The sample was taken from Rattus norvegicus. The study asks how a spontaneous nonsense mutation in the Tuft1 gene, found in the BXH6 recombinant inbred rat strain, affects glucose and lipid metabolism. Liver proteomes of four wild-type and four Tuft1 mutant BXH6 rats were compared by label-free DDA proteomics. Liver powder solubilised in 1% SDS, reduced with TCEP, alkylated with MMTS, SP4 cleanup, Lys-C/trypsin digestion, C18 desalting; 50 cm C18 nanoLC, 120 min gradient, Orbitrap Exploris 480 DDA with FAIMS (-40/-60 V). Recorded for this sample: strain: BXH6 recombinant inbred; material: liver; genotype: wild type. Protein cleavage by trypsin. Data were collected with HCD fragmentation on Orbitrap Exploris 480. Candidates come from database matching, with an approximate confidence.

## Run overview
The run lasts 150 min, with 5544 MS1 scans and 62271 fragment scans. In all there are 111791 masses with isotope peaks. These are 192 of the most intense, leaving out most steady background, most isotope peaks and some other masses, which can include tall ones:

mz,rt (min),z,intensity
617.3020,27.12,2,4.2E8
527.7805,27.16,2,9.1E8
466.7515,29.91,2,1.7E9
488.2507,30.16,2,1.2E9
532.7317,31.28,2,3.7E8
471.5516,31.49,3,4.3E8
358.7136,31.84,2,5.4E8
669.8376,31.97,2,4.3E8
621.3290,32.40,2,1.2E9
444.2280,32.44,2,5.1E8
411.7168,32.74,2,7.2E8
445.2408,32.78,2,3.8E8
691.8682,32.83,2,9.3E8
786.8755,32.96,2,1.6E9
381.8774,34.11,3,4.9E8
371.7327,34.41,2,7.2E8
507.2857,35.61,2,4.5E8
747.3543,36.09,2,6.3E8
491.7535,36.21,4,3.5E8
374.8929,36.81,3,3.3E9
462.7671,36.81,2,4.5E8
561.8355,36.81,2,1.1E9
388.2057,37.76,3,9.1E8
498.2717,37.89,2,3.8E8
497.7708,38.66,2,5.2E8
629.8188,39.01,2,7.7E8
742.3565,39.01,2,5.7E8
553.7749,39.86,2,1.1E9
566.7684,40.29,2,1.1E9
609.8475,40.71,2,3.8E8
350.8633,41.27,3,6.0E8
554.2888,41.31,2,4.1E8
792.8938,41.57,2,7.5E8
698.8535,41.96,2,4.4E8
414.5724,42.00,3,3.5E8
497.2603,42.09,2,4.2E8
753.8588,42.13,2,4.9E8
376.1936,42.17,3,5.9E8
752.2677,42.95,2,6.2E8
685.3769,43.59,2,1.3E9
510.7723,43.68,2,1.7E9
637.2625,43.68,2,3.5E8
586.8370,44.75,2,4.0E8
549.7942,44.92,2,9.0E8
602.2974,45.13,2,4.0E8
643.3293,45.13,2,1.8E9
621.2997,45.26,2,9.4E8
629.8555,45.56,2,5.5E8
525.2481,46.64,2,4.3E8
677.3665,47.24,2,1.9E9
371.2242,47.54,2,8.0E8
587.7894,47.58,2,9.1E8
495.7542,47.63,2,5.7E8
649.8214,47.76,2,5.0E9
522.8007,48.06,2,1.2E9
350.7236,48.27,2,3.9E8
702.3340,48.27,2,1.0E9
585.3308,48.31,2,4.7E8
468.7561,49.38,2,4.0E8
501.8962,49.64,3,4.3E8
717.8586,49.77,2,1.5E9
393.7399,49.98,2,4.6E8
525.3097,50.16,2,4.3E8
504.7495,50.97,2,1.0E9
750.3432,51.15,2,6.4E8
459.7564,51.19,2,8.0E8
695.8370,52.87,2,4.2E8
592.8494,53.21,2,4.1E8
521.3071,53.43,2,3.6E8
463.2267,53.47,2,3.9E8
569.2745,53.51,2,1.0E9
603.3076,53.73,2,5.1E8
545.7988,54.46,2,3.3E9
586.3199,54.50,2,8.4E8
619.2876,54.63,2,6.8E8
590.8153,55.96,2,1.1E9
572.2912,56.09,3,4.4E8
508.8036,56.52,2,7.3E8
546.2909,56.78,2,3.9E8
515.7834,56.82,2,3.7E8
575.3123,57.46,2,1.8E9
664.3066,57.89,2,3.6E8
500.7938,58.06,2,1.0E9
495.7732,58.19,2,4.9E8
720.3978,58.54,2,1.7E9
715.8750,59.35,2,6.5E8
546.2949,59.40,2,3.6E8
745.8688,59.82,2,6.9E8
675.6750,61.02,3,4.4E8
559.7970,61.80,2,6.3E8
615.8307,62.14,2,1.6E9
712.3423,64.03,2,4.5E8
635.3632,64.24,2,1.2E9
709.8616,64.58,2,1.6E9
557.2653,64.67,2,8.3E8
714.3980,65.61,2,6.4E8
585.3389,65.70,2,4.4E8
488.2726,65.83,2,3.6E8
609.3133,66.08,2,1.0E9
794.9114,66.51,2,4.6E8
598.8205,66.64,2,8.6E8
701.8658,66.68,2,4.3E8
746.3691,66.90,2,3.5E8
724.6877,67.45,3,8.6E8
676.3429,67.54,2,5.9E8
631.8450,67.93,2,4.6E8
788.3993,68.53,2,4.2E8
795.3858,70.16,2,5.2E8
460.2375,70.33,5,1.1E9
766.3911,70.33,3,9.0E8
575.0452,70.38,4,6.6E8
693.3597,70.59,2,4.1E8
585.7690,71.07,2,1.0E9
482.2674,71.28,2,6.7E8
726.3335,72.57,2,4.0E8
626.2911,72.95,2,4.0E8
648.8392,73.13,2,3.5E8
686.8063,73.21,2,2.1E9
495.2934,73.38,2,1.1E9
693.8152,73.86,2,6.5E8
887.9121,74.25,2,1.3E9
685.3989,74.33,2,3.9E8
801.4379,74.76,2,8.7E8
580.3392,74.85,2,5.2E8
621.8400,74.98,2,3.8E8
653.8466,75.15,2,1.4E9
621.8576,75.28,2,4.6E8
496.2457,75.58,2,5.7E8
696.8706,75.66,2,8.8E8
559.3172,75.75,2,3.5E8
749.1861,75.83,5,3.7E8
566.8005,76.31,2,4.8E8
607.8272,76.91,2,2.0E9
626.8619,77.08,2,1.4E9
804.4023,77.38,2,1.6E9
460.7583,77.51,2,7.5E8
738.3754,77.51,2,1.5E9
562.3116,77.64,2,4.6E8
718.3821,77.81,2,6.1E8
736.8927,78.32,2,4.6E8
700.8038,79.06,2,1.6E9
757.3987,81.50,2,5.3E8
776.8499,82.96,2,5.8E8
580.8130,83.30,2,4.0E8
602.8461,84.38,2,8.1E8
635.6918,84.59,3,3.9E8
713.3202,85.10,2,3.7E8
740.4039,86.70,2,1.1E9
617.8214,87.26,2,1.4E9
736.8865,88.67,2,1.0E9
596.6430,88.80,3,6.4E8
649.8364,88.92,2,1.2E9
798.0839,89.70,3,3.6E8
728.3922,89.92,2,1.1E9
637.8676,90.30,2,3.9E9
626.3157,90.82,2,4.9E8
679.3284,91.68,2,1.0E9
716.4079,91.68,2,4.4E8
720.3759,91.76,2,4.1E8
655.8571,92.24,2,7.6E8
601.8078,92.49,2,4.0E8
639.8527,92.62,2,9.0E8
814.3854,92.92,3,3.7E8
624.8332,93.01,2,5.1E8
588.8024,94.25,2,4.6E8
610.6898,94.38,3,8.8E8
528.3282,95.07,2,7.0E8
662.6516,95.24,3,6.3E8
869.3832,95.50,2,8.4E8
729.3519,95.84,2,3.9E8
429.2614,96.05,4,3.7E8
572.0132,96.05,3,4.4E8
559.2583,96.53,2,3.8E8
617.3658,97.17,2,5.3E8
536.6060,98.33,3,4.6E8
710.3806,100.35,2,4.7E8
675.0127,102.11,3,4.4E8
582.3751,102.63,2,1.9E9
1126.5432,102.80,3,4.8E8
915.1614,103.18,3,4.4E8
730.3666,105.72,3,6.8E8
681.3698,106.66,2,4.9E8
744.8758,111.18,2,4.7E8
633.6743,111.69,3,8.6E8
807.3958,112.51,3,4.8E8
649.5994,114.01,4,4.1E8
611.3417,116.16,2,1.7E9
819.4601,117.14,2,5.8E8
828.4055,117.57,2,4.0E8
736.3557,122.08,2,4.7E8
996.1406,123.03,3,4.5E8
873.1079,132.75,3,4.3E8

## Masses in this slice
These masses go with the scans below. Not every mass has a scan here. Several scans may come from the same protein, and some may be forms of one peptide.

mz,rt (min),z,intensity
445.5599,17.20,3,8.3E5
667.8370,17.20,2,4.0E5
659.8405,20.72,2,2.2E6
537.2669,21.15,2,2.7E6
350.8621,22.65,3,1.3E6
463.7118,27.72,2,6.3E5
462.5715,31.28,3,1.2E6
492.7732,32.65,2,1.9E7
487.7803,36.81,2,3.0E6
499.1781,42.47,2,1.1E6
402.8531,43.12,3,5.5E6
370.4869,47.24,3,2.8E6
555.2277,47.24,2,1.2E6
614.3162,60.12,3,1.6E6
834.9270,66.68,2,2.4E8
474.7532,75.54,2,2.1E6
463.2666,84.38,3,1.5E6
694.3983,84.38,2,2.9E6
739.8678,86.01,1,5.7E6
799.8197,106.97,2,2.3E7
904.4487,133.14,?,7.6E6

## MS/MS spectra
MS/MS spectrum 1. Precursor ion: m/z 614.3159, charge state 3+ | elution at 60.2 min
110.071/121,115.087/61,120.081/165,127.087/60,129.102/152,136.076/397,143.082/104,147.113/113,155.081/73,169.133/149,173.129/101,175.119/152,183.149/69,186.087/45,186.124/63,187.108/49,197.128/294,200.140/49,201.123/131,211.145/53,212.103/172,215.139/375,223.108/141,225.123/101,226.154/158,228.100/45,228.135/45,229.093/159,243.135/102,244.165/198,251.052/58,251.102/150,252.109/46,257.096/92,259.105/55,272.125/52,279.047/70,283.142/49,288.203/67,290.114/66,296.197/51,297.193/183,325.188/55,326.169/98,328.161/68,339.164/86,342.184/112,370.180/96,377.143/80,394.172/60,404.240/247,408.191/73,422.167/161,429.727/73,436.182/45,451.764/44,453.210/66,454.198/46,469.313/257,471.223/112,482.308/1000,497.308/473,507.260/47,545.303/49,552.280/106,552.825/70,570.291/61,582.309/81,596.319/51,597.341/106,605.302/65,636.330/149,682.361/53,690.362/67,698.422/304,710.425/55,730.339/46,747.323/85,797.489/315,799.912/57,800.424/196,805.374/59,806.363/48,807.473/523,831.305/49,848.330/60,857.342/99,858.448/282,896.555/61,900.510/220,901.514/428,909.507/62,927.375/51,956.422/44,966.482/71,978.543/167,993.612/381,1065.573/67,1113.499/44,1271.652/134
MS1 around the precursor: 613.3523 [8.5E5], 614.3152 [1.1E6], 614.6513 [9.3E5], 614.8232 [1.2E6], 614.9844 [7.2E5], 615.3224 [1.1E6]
Candidates:
1) ELNNVC[Methylthio]EPVVTQPKPK, probability 0.99
Protein: Heat shock protein 105 kDa (Hsph1, Q66HA8)
Identified fragments: y1-H2O+ at 129.102, y1+ at 147.113, a2+ at 215.139, b2-H2O+ at 225.123, y2-H2O+ at 226.154, b2+ at 243.135, y2+ at 244.165, int. PVV at 296.197, int. EPV at 326.169, int. NNV at 328.161, b3-H2O+ at 339.164, b4-H2O+ at 453.210, b4-NH3+ at 454.198, y4+ at 469.313, b4+ at 471.223, y9++ at 497.308, b5-H2O+ at 552.280, y10-H2O++ at 552.825, b5+ at 570.291, y11++ at 636.330, y6+ at 698.422, y7+ at 797.489, y14++ at 799.912, b7-NH3+ at 831.305, b7+ at 848.330, y8+ at 896.555, b8-H2O+ at 927.375, y9+ at 993.612, y11+ at 1271.652
Probable second peptide in the scan: YSGNPLDPPLR (2+, m/z 614.82): y1+ at 175.119, b2+ at 251.102, y2+ at 288.203, b4+ at 422.167, y4+ at 482.308, y5+ at 597.341, y6+ at 710.425, y7+ at 807.473, y9+ at 978.543, y10+ at 1065.573

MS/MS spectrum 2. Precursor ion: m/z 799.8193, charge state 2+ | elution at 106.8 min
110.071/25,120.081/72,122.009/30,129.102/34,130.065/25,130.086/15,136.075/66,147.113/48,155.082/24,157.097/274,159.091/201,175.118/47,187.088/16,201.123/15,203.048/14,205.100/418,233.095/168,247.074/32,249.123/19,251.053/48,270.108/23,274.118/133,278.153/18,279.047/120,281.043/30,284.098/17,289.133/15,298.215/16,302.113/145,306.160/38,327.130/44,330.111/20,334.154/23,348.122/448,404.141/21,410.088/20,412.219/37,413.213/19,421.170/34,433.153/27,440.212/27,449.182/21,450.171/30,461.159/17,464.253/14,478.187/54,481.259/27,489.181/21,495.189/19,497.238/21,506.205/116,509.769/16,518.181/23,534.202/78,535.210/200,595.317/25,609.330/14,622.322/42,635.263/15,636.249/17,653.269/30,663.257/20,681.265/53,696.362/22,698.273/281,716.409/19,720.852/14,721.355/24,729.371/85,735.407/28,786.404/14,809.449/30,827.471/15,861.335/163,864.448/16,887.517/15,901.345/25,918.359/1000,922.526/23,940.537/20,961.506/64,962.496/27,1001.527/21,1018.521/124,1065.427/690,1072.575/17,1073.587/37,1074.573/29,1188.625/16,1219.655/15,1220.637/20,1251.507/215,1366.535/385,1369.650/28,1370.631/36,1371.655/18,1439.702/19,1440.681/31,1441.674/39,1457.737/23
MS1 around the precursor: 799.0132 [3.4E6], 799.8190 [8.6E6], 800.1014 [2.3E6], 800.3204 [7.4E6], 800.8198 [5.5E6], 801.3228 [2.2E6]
Candidates:
1) TMDWFGYYGGPC[Methylthio]R, probability 0.99
Protein: 4-hydroxy-2-oxoglutarate aldolase, mitochondrial (Hoga1, A6JHA2)
Identified fragments: immonium F at 120.081, immonium Y at 136.075, int. GP at 155.082, immonium W at 159.091, y1+ at 175.118, a2+ at 205.100, b2+ at 233.095, int. MD at 247.074, int. DW-CO at 274.118, int. DW at 302.113, int. WF-CO at 306.160, b3-H2O+ at 330.111, int. WF at 334.154, b3+ at 348.122, y3-NH3+ at 404.141, y3+ at 421.170, int. MDW at 433.153, int. DWF at 449.182, y4-NH3+ at 461.159, y4+ at 478.187, a4+ at 506.205, y5-NH3+ at 518.181, b4+ at 534.202, y5+ at 535.210, b5-H2O+ at 663.257, b5+ at 681.265, y6+ at 698.273, y7+ at 861.335, b7+ at 901.345, y8+ at 918.359, y9+ at 1065.427, y10+ at 1251.507, y11+ at 1366.535

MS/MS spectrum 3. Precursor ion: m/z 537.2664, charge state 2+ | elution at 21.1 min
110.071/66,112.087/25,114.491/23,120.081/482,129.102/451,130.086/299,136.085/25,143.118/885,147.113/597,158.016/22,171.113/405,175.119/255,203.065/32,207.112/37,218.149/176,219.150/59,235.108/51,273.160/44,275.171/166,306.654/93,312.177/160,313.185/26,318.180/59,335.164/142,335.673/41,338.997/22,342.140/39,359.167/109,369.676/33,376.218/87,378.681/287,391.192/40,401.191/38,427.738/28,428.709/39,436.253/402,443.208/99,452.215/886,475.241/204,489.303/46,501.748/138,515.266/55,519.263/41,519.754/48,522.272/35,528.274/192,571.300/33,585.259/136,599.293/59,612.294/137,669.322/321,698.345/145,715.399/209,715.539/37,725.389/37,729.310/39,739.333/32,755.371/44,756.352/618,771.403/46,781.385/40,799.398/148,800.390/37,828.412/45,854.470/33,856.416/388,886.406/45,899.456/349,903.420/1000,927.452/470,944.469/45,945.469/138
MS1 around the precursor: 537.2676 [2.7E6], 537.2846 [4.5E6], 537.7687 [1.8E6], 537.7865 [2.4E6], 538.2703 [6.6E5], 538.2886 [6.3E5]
Candidates:
1) AVFSGHYHR, probability 0.99
Protein: Serine/threonine-protein phosphatase CPPED1 (Cpped1, Q66H71)
Identified fragments: immonium H at 110.071, immonium R-NH3 at 112.087, immonium F at 120.081, a2+ at 143.118, b2+ at 171.113, y1+ at 175.119, int. FS-CO at 207.112, int. FS at 235.108, y4++ at 306.654, y2+ at 312.177, b3+ at 318.180, y5++ at 335.164, y6-H2O++ at 369.676, y6++ at 378.681, y7-H2O++ at 443.208, y7++ at 452.215, y3+ at 475.241, y8++ at 501.748, a6+ at 571.300, b6+ at 599.293, y4+ at 612.294, y5+ at 669.322, y6-NH3+ at 739.333, y6+ at 756.352, y7+ at 903.420
Probable second peptide in the scan: SDRPELTGAK (2+, m/z 537.29): y1+ at 147.113, b2+ at 203.065, y2+ at 218.149, y3+ at 275.171, b3+ at 359.167, y4+ at 376.218, y5+ at 489.303, b5+ at 585.259, b6+ at 698.345, y7+ at 715.399, b7+ at 799.398, b8+ at 856.416, b9+ at 927.452

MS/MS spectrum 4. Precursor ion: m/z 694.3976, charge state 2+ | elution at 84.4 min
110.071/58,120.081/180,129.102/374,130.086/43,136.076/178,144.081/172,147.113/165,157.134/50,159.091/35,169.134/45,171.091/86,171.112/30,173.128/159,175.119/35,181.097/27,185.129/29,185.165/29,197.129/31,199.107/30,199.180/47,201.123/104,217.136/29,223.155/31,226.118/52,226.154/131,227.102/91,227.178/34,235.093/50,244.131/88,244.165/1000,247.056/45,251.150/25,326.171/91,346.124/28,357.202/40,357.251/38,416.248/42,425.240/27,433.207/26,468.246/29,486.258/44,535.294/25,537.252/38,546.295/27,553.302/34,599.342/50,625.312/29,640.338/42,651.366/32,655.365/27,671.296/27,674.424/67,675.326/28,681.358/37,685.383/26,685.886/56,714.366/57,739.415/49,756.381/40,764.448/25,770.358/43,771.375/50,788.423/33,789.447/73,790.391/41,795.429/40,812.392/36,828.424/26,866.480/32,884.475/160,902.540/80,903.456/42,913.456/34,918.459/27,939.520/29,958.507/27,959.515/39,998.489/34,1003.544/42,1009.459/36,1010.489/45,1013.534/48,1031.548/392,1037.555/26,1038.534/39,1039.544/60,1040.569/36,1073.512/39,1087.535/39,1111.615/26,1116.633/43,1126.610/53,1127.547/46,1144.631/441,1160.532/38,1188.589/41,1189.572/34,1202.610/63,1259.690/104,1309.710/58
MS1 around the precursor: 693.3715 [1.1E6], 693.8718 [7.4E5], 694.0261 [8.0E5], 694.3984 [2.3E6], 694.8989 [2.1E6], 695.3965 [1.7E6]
Candidates:
1) KDIELDGLFIPK, probability 0.99
Protein: Cytochrome P450 3A2 (Cyp3a2, P05183)
Identified fragments: immonium F at 120.081, y1-H2O+ at 129.102, y1-NH3+ at 130.086, y1+ at 147.113, int. GL at 171.112, b2-H2O+ at 226.118, y2-H2O+ at 226.154, b2-NH3+ at 227.102, b2+ at 244.131, y2+ at 244.165, y3+ at 357.251, int. DGLF at 433.207, b4-H2O+ at 468.246, b4+ at 486.258, b5+ at 599.342, y6+ at 674.424, parent-H2O++ at 685.383, parent-NH3++ at 685.886, b6+ at 714.366, y7+ at 789.447, b8+ at 884.475, y8+ at 902.540, a9+ at 1003.544, b9-H2O+ at 1013.534, b9+ at 1031.548, a10+ at 1116.633, b10-H2O+ at 1126.610, b10+ at 1144.631, y11+ at 1259.690

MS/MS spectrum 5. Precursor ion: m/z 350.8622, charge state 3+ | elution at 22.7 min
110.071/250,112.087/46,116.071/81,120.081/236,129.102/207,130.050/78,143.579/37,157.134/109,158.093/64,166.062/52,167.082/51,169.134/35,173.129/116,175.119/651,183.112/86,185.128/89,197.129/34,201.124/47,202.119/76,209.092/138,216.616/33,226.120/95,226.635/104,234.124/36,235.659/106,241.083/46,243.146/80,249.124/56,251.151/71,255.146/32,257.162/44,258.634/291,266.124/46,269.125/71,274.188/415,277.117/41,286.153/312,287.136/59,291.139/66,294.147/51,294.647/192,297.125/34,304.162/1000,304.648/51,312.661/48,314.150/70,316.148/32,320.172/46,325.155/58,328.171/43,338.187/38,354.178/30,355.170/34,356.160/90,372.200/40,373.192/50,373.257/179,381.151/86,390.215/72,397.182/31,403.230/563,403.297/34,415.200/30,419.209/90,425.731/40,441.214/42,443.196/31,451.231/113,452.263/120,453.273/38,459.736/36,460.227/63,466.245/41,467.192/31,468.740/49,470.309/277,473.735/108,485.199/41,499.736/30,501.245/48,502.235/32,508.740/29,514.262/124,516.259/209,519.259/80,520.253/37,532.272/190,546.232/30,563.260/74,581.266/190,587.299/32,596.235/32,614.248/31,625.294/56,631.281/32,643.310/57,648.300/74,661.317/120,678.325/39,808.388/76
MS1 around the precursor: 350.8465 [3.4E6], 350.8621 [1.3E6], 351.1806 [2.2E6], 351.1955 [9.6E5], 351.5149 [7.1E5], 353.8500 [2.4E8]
Candidates:
1) SLHQDPVVR, probability 0.99
Protein: Heat shock protein 105 kDa (Hsph1, Q66HA8)
Identified fragments: immonium H at 110.071, immonium R-NH3 at 112.087, y1-NH3+ at 158.093, a2+ at 173.129, y1+ at 175.119, b2-H2O+ at 183.112, b2+ at 201.124, y4++ at 235.659, y2-NH3+ at 257.162, y2+ at 274.188, b5++ at 291.139, b3-H2O+ at 320.172, b3+ at 338.187, y3+ at 373.257, int. HQD at 381.151, y7++ at 425.731, b4+ at 466.245, y4+ at 470.309, b5-H2O+ at 563.260, b5+ at 581.266, b6+ at 678.325

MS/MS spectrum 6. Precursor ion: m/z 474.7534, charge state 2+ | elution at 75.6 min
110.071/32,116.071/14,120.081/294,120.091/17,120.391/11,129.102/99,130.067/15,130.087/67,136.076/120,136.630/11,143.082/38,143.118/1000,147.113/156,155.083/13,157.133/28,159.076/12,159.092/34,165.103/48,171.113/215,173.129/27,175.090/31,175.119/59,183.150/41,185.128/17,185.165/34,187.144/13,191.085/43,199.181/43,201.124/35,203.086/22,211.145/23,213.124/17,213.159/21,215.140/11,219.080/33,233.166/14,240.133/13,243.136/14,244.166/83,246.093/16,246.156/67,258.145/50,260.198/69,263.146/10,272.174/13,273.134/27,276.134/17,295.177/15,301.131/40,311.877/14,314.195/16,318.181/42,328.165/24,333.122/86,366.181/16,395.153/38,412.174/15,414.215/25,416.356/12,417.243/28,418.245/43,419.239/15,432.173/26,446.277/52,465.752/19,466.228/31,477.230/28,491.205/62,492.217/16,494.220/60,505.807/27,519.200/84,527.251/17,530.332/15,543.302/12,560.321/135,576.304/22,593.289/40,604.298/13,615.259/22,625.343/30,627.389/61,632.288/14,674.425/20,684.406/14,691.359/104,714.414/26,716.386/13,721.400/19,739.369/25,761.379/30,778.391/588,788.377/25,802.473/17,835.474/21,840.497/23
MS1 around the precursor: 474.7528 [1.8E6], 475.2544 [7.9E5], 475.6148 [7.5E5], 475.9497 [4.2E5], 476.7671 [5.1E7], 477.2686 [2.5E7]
Candidates:
1) GLSMNWLK, probability 0.99
Protein: Mitochondrial coenzyme A transporter SLC25A42 (Slc25a42, P0C546)
Identified fragments: y1-H2O+ at 129.102, y1-NH3+ at 130.087, a2+ at 143.118, y1+ at 147.113, immonium W at 159.092, b2+ at 171.113, int. LS-CO at 173.129, int. SM-CO at 191.085, int. LS at 201.124, int. SM at 219.080, b3-H2O+ at 240.133, b3+ at 258.145, y2+ at 260.198, int. NW-CO at 273.134, int. NW at 301.131, int. SMN at 333.122, int. NWL at 414.215, int. MNW at 432.173, y3+ at 446.277, parent-H2O++ at 465.752, int. SMNW at 519.200, y4+ at 560.321, y5+ at 691.359, y6+ at 778.391

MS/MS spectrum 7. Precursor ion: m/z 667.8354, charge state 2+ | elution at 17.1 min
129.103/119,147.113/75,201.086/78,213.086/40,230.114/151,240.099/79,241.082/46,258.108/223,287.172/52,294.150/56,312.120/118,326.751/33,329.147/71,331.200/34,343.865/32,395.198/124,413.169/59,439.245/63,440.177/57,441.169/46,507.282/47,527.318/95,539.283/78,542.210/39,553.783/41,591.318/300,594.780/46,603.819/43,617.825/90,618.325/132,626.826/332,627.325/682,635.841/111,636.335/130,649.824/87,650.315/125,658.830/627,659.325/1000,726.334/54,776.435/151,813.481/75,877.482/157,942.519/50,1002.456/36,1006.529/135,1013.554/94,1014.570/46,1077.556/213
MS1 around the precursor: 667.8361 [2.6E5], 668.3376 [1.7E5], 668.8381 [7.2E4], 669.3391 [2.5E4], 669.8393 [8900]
Candidates:
1) QEAETGKPVTM[Oxidation]K, probability 0.99
Protein: Cytochrome P450 3A2 (Cyp3a2, P05183) (or a close relative)
Identified fragments: y1-H2O+ at 129.103, y1+ at 147.113, int. EA at 201.086, a2+ at 230.114, b2-H2O+ at 240.099, b2-NH3+ at 241.082, b2+ at 258.108, int. TGK at 287.172, y2+ at 294.150, b3-NH3+ at 312.120, b3+ at 329.147, y3-CH4SO+ at 331.200, y3+ at 395.198, y8++ at 439.245, b4-H2O+ at 440.177, b4-NH3+ at 441.169, y5-CH4SO+ at 527.318, y10++ at 539.283, b5-NH3+ at 542.210, y5+ at 591.318, b11++ at 594.780, parent-CH4SO++ at 635.841, parent-H2O++ at 658.830, parent-NH3++ at 659.325, b7-H2O+ at 726.334, y7+ at 776.435, y8-CH4SO+ at 813.481, y8+ at 877.482, y9+ at 1006.529, y10+ at 1077.556

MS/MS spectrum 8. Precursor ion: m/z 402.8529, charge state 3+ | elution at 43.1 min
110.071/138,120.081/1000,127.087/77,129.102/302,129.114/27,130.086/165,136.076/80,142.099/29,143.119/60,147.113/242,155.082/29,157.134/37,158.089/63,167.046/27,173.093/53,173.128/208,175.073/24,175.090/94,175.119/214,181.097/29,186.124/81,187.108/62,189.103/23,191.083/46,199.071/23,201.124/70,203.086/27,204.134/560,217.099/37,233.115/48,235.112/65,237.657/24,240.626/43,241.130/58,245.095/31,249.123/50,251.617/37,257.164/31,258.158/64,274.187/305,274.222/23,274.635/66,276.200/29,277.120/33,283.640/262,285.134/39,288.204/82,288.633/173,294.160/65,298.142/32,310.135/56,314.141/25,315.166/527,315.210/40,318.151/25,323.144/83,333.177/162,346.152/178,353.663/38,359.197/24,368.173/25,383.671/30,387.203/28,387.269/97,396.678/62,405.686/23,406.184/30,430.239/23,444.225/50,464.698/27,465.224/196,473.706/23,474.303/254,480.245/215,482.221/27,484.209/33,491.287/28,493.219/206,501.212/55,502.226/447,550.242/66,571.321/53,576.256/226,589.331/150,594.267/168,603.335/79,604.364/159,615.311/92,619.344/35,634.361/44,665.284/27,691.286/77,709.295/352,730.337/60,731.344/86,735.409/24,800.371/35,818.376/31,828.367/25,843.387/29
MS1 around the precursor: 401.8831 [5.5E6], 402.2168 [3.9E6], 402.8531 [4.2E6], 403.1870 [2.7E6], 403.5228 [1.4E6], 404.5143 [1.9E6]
Candidates:
1) EPHFTDFEGK, probability 0.99
Protein: Sodium-coupled neutral amino acid transporter 3 (Slc38a3, Q9JHZ9)
Identified fragments: immonium H at 110.071, immonium F at 120.081, y1-H2O+ at 129.102, y1-NH3+ at 130.086, y1+ at 147.113, y3-H2O++ at 158.089, y2-H2O+ at 186.124, y2-NH3+ at 187.108, y2+ at 204.134, y4++ at 240.626, int. FT at 249.123, int. FE at 277.120, int. HF at 285.134, y5++ at 298.142, y3-H2O+ at 315.166, y3+ at 333.177, b3-H2O+ at 346.152, y4+ at 480.245, b4-H2O+ at 493.219, int. HFTD at 501.212, b5-H2O+ at 594.267, b6-H2O+ at 709.295, y7+ at 843.387
Probable second peptide in the scan: TREDLDSLVR (3+, m/z 401.88): y1+ at 175.119, b2+ at 258.158, y2+ at 274.187, y3+ at 387.269, y4+ at 474.303, b4+ at 502.226, y5+ at 589.331, b5+ at 615.311, b6+ at 730.337

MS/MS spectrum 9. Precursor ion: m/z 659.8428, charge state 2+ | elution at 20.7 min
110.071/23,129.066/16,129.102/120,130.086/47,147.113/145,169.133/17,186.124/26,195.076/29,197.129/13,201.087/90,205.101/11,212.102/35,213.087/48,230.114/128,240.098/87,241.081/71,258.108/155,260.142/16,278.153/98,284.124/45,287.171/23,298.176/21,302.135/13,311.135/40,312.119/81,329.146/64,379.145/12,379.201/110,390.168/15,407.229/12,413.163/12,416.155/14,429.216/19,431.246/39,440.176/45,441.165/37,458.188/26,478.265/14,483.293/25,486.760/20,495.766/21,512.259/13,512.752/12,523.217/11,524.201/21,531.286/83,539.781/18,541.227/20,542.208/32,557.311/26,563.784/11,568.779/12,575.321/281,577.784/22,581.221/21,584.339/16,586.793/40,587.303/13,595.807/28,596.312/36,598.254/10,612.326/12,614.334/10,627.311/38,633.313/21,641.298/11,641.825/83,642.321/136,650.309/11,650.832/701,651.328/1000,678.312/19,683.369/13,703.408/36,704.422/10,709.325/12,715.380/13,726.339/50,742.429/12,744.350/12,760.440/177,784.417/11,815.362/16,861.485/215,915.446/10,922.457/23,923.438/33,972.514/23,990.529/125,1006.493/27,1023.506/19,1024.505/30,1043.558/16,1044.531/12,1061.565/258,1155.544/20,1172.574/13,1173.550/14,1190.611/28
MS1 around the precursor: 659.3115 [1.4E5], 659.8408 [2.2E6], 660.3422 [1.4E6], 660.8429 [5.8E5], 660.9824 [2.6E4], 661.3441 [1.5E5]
Compared with scan 7, this peptide measures about 15.99 Da lighter. Recurring here: that scan's b2+, b3+ and y1+. Shifted by that mass, divided by the ion's charge: that scan's y5+ to 575.321, y7+ to 760.440, y8+ to 861.485, y8++ to 431.246, y9+ to 990.529.
Candidates:
1) QEAETGKPVTMK, probability 0.99
Protein: Cytochrome P450 3A2 (Cyp3a2, P05183) (or a close relative)
Identified fragments: y1-H2O+ at 129.102, y1-NH3+ at 130.086, y1+ at 147.113, int. PV-CO at 169.133, int. GK at 186.124, int. PV at 197.129, int. EA at 201.087, a2+ at 230.114, b2-H2O+ at 240.098, b2-NH3+ at 241.081, b2+ at 258.108, y2-H2O+ at 260.142, y2+ at 278.153, int. AET-H2O at 284.124, int. TGK at 287.171, int. PVT at 298.176, int. AET at 302.135, b3-H2O+ at 311.135, b3-NH3+ at 312.119, b3+ at 329.146, y3+ at 379.201, int. PVTM at 429.216, y8++ at 431.246, b4-H2O+ at 440.176, b4-NH3+ at 441.165, b4+ at 458.188, y4+ at 478.265, y9-H2O++ at 486.760, y9++ at 495.766, b10-H2O++ at 512.259, b10-NH3++ at 512.752, y10++ at 531.286, b5-H2O+ at 541.227, b5-NH3+ at 542.208, y5-H2O+ at 557.311, y5+ at 575.321, b11-H2O++ at 577.784, y11++ at 595.807, y11++ isotope at 596.312, parent-H2O++ at 650.832, parent-NH3++ at 651.328, b7-H2O+ at 726.339, y7-H2O+ at 742.429, b7+ at 744.350, y7+ at 760.440, y8+ at 861.485, b9-H2O+ at 922.457, b9-NH3+ at 923.438, y9-H2O+ at 972.514, y9+ at 990.529, b10-H2O+ at 1023.506, y10-H2O+ at 1043.558, y10-NH3+ at 1044.531, y10+ at 1061.565, b11-NH3+ at 1155.544, y11+ at 1190.611

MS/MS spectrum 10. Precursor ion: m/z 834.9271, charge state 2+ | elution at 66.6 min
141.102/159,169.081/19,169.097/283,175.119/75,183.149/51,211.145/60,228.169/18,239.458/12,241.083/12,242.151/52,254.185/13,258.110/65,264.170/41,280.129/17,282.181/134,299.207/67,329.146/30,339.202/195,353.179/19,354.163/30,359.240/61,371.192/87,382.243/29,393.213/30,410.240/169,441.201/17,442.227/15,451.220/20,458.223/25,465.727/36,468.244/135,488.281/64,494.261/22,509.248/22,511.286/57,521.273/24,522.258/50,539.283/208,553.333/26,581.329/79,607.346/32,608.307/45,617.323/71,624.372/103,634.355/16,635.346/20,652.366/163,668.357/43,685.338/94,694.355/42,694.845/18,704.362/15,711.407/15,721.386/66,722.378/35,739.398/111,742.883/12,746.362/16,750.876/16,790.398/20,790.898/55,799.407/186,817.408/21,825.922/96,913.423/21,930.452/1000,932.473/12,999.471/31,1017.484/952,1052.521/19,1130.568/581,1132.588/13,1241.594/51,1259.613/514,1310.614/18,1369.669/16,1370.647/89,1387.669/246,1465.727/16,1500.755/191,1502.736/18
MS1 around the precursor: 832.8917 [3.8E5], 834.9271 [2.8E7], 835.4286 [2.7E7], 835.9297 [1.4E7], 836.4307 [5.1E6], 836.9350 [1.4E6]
Candidates:
1) APLQELSPSEEEALR, probability 0.99
Protein: 4-hydroxy-2-oxoglutarate aldolase, mitochondrial (Hoga1, A6JHA2)
Identified fragments: a2+ at 141.102, b2+ at 169.097, y1+ at 175.119, int. PL-CO at 183.149, int. PL at 211.145, int. LQ at 242.151, a3+ at 254.185, int. QE at 258.110, b3-H2O+ at 264.170, b3+ at 282.181, int. PLQ at 339.202, int. LQE-H2O at 353.179, y3+ at 359.240, int. LQE at 371.192, a4+ at 382.243, b4-NH3+ at 393.213, b4+ at 410.240, int. QELS at 458.223, y8++ at 465.727, int. PLQE at 468.244, y4+ at 488.281, y9++ at 509.248, a5+ at 511.286, b5-H2O+ at 521.273, b5-NH3+ at 522.258, b5+ at 539.283, int. PLQEL at 581.329, y5+ at 617.323, a6+ at 624.372, b6-H2O+ at 634.355, b6-NH3+ at 635.346, b6+ at 652.366, int. PLQELS at 668.357, y12-H2O++ at 685.338, a7+ at 711.407, b7-H2O+ at 721.386, b7-NH3+ at 722.378, b7+ at 739.398, y6+ at 746.362, y13++ at 750.876, y14-H2O++ at 790.398, y14-NH3++ at 790.898, y14++ at 799.407, parent-H2O++ at 825.922, y8-NH3+ at 913.423, y8+ at 930.452, y9-H2O+ at 999.471, y9+ at 1017.484, b10+ at 1052.521, y10+ at 1130.568, y11-H2O+ at 1241.594, y11+ at 1259.613, b12+ at 1310.614, y12-H2O+ at 1369.669, y12-NH3+ at 1370.647, y12+ at 1387.669, y13+ at 1500.755

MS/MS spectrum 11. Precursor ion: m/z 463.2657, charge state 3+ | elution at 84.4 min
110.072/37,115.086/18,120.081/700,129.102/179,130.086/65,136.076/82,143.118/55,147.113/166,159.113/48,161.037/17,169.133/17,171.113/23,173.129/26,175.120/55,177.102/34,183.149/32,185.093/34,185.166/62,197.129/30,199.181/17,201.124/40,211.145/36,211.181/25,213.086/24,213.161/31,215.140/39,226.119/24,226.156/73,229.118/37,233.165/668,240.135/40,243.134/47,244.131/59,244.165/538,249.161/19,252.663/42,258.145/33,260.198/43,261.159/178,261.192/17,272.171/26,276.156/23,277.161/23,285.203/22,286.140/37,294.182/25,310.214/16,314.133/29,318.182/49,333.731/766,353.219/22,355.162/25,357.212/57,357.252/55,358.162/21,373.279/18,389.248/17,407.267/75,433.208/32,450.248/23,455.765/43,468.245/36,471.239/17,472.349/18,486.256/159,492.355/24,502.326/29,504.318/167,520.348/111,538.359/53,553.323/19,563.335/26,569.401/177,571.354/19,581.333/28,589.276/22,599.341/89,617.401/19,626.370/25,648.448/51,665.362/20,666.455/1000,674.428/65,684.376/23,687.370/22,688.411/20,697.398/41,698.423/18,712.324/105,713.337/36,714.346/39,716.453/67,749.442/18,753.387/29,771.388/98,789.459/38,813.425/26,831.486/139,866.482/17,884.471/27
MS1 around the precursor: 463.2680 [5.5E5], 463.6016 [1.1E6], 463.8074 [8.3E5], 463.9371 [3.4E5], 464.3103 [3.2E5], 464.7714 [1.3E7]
The same neutral mass as scan 4, in a different charge state and at about the same time. Shared peaks include that scan's b4+, b5+, b8+, y1+, y2+, y3+, y6+ and y7+.
Candidates:
1) KDIELDGLFIPK, probability 0.99
Protein: Cytochrome P450 3A2 (Cyp3a2, P05183)
Identified fragments: immonium F at 120.081, y1-H2O+ at 129.102, y1-NH3+ at 130.086, y1+ at 147.113, b2-H2O+ at 226.119, y2-H2O+ at 226.156, b2+ at 244.131, y2+ at 244.165, y4++ at 252.663, int. LDG at 286.140, int. GLF at 318.182, b3+ at 357.212, y3+ at 357.252, int. DIE at 358.162, int. DGLF at 433.208, b4-H2O+ at 468.245, b4+ at 486.256, y4+ at 504.318, b5-H2O+ at 581.333, b5+ at 599.341, y5+ at 617.401, y6+ at 674.428, b7-H2O+ at 753.387, b7+ at 771.388, y7+ at 789.459, b8+ at 884.471

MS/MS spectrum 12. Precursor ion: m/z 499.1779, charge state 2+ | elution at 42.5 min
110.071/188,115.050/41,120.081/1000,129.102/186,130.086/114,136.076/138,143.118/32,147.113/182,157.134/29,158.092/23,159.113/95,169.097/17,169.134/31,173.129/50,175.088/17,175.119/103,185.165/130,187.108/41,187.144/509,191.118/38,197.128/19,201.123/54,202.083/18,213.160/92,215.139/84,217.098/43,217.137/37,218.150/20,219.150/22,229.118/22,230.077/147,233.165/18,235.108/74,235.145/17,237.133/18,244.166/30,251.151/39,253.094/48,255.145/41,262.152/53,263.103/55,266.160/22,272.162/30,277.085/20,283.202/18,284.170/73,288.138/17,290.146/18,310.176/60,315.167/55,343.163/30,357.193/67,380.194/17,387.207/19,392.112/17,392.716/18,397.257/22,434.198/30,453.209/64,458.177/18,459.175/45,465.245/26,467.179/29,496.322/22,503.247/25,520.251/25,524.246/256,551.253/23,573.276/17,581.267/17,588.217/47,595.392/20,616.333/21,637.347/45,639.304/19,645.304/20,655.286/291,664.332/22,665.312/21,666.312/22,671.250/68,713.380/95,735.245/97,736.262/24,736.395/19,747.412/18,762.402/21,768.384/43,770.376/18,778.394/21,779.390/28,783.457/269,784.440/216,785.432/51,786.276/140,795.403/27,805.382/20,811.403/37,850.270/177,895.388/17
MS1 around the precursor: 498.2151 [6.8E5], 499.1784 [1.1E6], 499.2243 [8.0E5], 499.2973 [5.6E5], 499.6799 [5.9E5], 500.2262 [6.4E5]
Candidates:
1) FDM[Oxidation]EC[Methylthio]YK, probability 0.99
Protein: Cytochrome P450 3A2 (Cyp3a2, P05183)
Identified fragments: immonium F at 120.081, y1-H2O+ at 129.102, y1-NH3+ at 130.086, immonium Y at 136.076, y1+ at 147.113, a2+ at 235.108, b2+ at 263.103, y2+ at 310.176, int. DM[Oxidation]E at 392.112, y3+ at 459.175, parent-CH4SO++ at 467.179, y4+ at 588.217, y5-CH4SO+ at 671.250, y5+ at 735.245, y6-CH4SO+ at 786.276, y6+ at 850.270

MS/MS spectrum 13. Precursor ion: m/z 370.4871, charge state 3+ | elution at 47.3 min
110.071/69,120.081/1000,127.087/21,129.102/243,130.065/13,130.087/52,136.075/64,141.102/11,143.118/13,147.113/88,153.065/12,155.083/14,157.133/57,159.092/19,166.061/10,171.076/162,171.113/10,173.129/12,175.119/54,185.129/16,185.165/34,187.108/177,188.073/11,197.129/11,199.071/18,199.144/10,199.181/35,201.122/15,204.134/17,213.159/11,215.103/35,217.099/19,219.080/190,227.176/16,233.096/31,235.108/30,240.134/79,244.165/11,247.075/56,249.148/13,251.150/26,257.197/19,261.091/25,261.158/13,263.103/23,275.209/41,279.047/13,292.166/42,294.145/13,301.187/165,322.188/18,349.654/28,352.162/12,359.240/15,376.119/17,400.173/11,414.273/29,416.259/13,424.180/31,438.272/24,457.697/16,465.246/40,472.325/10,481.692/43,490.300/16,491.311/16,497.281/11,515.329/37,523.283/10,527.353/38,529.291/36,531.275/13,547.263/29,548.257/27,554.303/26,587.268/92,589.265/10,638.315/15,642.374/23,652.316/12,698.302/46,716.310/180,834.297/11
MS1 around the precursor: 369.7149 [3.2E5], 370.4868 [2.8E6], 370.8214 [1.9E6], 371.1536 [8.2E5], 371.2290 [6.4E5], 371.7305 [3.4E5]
Candidates:
1) FDMEC[Methylthio]YKK, probability 0.99
Protein: Cytochrome P450 3A2 (Cyp3a2, P05183)
Identified fragments: immonium F at 120.081, y1-H2O+ at 129.102, y1-NH3+ at 130.087, immonium Y at 136.075, y1+ at 147.113, int. DM-CO at 219.080, int. ME-CO at 233.096, a2+ at 235.108, int. DM at 247.075, y2-H2O+ at 257.197, int. ME at 261.091, b2+ at 263.103, y2+ at 275.209, int. EC[Methylthio] at 279.047, int. YK at 292.166, y5-H2O++ at 349.654, int. DME at 376.119, y6++ at 424.180, y3+ at 438.272, y7++ at 481.692, y4+ at 587.268, y5-H2O+ at 698.302, y5+ at 716.310

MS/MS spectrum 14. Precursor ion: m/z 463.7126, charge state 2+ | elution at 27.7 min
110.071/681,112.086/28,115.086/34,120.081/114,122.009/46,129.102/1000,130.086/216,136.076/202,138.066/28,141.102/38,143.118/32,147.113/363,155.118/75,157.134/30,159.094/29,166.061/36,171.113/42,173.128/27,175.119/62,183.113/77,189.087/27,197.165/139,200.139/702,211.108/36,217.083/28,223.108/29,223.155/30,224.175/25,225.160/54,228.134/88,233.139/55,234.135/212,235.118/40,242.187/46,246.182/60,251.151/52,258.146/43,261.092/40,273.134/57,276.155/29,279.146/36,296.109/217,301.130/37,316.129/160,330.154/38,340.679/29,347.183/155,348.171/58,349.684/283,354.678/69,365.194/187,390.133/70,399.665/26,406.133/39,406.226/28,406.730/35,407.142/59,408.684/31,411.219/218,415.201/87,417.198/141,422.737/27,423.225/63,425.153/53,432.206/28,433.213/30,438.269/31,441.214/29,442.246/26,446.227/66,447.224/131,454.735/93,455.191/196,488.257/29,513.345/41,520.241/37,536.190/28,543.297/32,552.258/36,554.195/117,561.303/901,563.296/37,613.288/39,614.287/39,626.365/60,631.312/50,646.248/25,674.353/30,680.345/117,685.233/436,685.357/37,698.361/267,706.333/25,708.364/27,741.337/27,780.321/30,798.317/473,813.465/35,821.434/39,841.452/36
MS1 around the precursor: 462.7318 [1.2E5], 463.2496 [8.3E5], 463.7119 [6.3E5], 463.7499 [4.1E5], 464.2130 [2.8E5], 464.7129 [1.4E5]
Candidates:
1) KLMEEC[Methylthio]K, probability 0.99
Protein: Vesicle-associated membrane protein-associated protein A (Vapa, Q9Z270)
Identified fragments: y1-H2O+ at 129.102, y1-NH3+ at 130.086, y1+ at 147.113, b2-H2O+ at 224.175, b2-NH3+ at 225.160, b2+ at 242.187, y2+ at 296.109, int. MEE at 390.133, y6++ at 399.665, y3-H2O+ at 407.142, y3+ at 425.153, y4-H2O+ at 536.190, y4+ at 554.195, b5-NH3+ at 614.287, b5+ at 631.312, y5+ at 685.233, y6+ at 798.317

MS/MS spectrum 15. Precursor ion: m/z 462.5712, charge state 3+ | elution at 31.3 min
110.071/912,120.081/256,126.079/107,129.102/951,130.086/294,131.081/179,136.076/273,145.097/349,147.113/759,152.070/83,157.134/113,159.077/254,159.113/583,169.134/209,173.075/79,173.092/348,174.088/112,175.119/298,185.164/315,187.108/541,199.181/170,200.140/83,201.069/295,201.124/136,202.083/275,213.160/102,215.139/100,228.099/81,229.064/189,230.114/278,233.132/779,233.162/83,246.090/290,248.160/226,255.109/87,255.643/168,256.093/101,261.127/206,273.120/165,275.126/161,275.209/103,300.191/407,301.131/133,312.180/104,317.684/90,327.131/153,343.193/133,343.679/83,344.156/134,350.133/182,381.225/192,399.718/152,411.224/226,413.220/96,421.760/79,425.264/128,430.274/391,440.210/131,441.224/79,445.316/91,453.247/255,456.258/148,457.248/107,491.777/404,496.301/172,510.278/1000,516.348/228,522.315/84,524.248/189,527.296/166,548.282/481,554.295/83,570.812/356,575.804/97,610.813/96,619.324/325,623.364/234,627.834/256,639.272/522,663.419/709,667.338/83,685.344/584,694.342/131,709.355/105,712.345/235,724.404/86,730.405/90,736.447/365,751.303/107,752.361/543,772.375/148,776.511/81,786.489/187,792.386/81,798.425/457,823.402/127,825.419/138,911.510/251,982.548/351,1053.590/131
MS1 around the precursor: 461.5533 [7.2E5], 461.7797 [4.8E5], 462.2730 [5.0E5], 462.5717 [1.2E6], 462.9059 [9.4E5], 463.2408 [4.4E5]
Candidates:
1) MNSAALIHHYTK, probability 0.99
Protein: 4-hydroxy-2-oxoglutarate aldolase, mitochondrial (Hoga1, A6JHA2)
Identified fragments: immonium H at 110.071, y1-H2O+ at 129.102, y1-NH3+ at 130.086, immonium Y at 136.076, y1+ at 147.113, b2-NH3+ at 229.064, int. SAA at 230.114, b2+ at 246.090, y2+ at 248.160, int. NSA-H2O at 255.109, int. NSA at 273.120, int. NSAA at 344.156, y6++ at 399.718, y3+ at 411.224, y7++ at 456.258, y8++ at 491.777, y9++ at 527.296, y4+ at 548.282, y10++ at 570.812, y11-NH3++ at 619.324, y11++ at 627.834, y5-H2O+ at 667.338, y5+ at 685.344, y6+ at 798.425, y7+ at 911.510, y8+ at 982.548, y9+ at 1053.590

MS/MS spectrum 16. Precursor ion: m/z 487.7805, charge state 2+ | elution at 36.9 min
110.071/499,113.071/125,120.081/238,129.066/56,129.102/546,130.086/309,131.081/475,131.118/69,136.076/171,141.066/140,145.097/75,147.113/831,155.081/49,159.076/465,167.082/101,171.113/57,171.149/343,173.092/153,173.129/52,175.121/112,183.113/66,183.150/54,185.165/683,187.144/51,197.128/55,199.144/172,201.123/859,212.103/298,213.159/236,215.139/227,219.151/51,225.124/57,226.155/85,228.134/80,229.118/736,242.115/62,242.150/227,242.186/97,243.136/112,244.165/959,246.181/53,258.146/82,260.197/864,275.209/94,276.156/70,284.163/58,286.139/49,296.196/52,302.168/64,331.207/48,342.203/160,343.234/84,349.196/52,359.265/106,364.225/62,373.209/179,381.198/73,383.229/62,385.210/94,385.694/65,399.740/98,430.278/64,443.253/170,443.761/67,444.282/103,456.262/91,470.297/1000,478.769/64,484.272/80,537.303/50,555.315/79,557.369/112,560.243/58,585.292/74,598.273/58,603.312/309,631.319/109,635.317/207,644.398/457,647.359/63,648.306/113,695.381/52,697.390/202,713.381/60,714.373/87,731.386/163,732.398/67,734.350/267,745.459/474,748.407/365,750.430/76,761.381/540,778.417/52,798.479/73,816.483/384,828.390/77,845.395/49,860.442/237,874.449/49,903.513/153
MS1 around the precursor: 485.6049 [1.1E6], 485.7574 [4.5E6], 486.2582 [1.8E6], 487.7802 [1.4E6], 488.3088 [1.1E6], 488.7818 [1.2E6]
Candidates:
1) ASATSLTVPK, probability 0.99
Protein: TAP binding protein (Tapbp, A0ABK0LGP5)
Identified fragments: y1-H2O+ at 129.102, y1-NH3+ at 130.086, a2+ at 131.081, b2-H2O+ at 141.066, y1+ at 147.113, b2+ at 159.076, b3-H2O+ at 212.103, y2-H2O+ at 226.155, y2+ at 244.165, int. TSL-H2O at 284.163, int. TSL at 302.168, y3+ at 343.234, y7-H2O++ at 364.225, int. ATSL at 373.209, y8-H2O++ at 399.740, y9-H2O++ at 443.253, y4+ at 444.282, y5+ at 557.369, y6+ at 644.398, b8-H2O+ at 713.381, y8-H2O+ at 798.479, y8+ at 816.483, y9+ at 903.513

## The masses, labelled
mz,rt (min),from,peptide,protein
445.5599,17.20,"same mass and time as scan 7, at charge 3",QEAETGKPVTM[Oxidation]K,Cyp3a2 (or a close relative)
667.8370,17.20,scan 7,QEAETGKPVTM[Oxidation]K,Cyp3a2 (or a close relative)
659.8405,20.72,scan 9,QEAETGKPVTMK,Cyp3a2 (or a close relative)
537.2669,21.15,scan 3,AVFSGHYHR,Cpped1
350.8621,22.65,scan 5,SLHQDPVVR,Hsph1
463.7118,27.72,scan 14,KLMEEC[Methylthio]K,Vapa
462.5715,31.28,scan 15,MNSAALIHHYTK,Hoga1
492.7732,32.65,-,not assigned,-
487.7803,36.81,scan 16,ASATSLTVPK,Tapbp
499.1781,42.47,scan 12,FDM[Oxidation]EC[Methylthio]YK,Cyp3a2
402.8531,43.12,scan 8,EPHFTDFEGK,Slc38a3
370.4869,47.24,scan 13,FDMEC[Methylthio]YKK,Cyp3a2
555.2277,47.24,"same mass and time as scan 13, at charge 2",FDMEC[Methylthio]YKK,Cyp3a2
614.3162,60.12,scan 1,ELNNVC[Methylthio]EPVVTQPKPK,Hsph1
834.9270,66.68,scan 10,APLQELSPSEEEALR,Hoga1
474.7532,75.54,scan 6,GLSMNWLK,Slc25a42
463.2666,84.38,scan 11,KDIELDGLFIPK,Cyp3a2
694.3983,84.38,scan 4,KDIELDGLFIPK,Cyp3a2
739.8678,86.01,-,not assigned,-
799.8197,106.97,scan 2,TMDWFGYYGGPC[Methylthio]R,Hoga1
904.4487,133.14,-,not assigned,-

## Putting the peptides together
- Scans 1 and 5: 2 peptides of Heat shock protein 105 kDa (Hsph1, Q66HA8). These scans cover residues 774-782 and 792-807 of its 858 residues.
- Scans 2, 10 and 15: 3 peptides of 4-hydroxy-2-oxoglutarate aldolase, mitochondrial (Hoga1, A6JHA2). These scans cover residues 139-150 and 285-312 of its 321 residues.
- Scans 4, 7, 9, 11, 12 and 13: 4 peptides of Cytochrome P450 3A2 (Cyp3a2, P05183). These scans cover residues 60-67, 162-173 and 380-391 of its 504 residues. 1 of the peptides could also come from a close relative.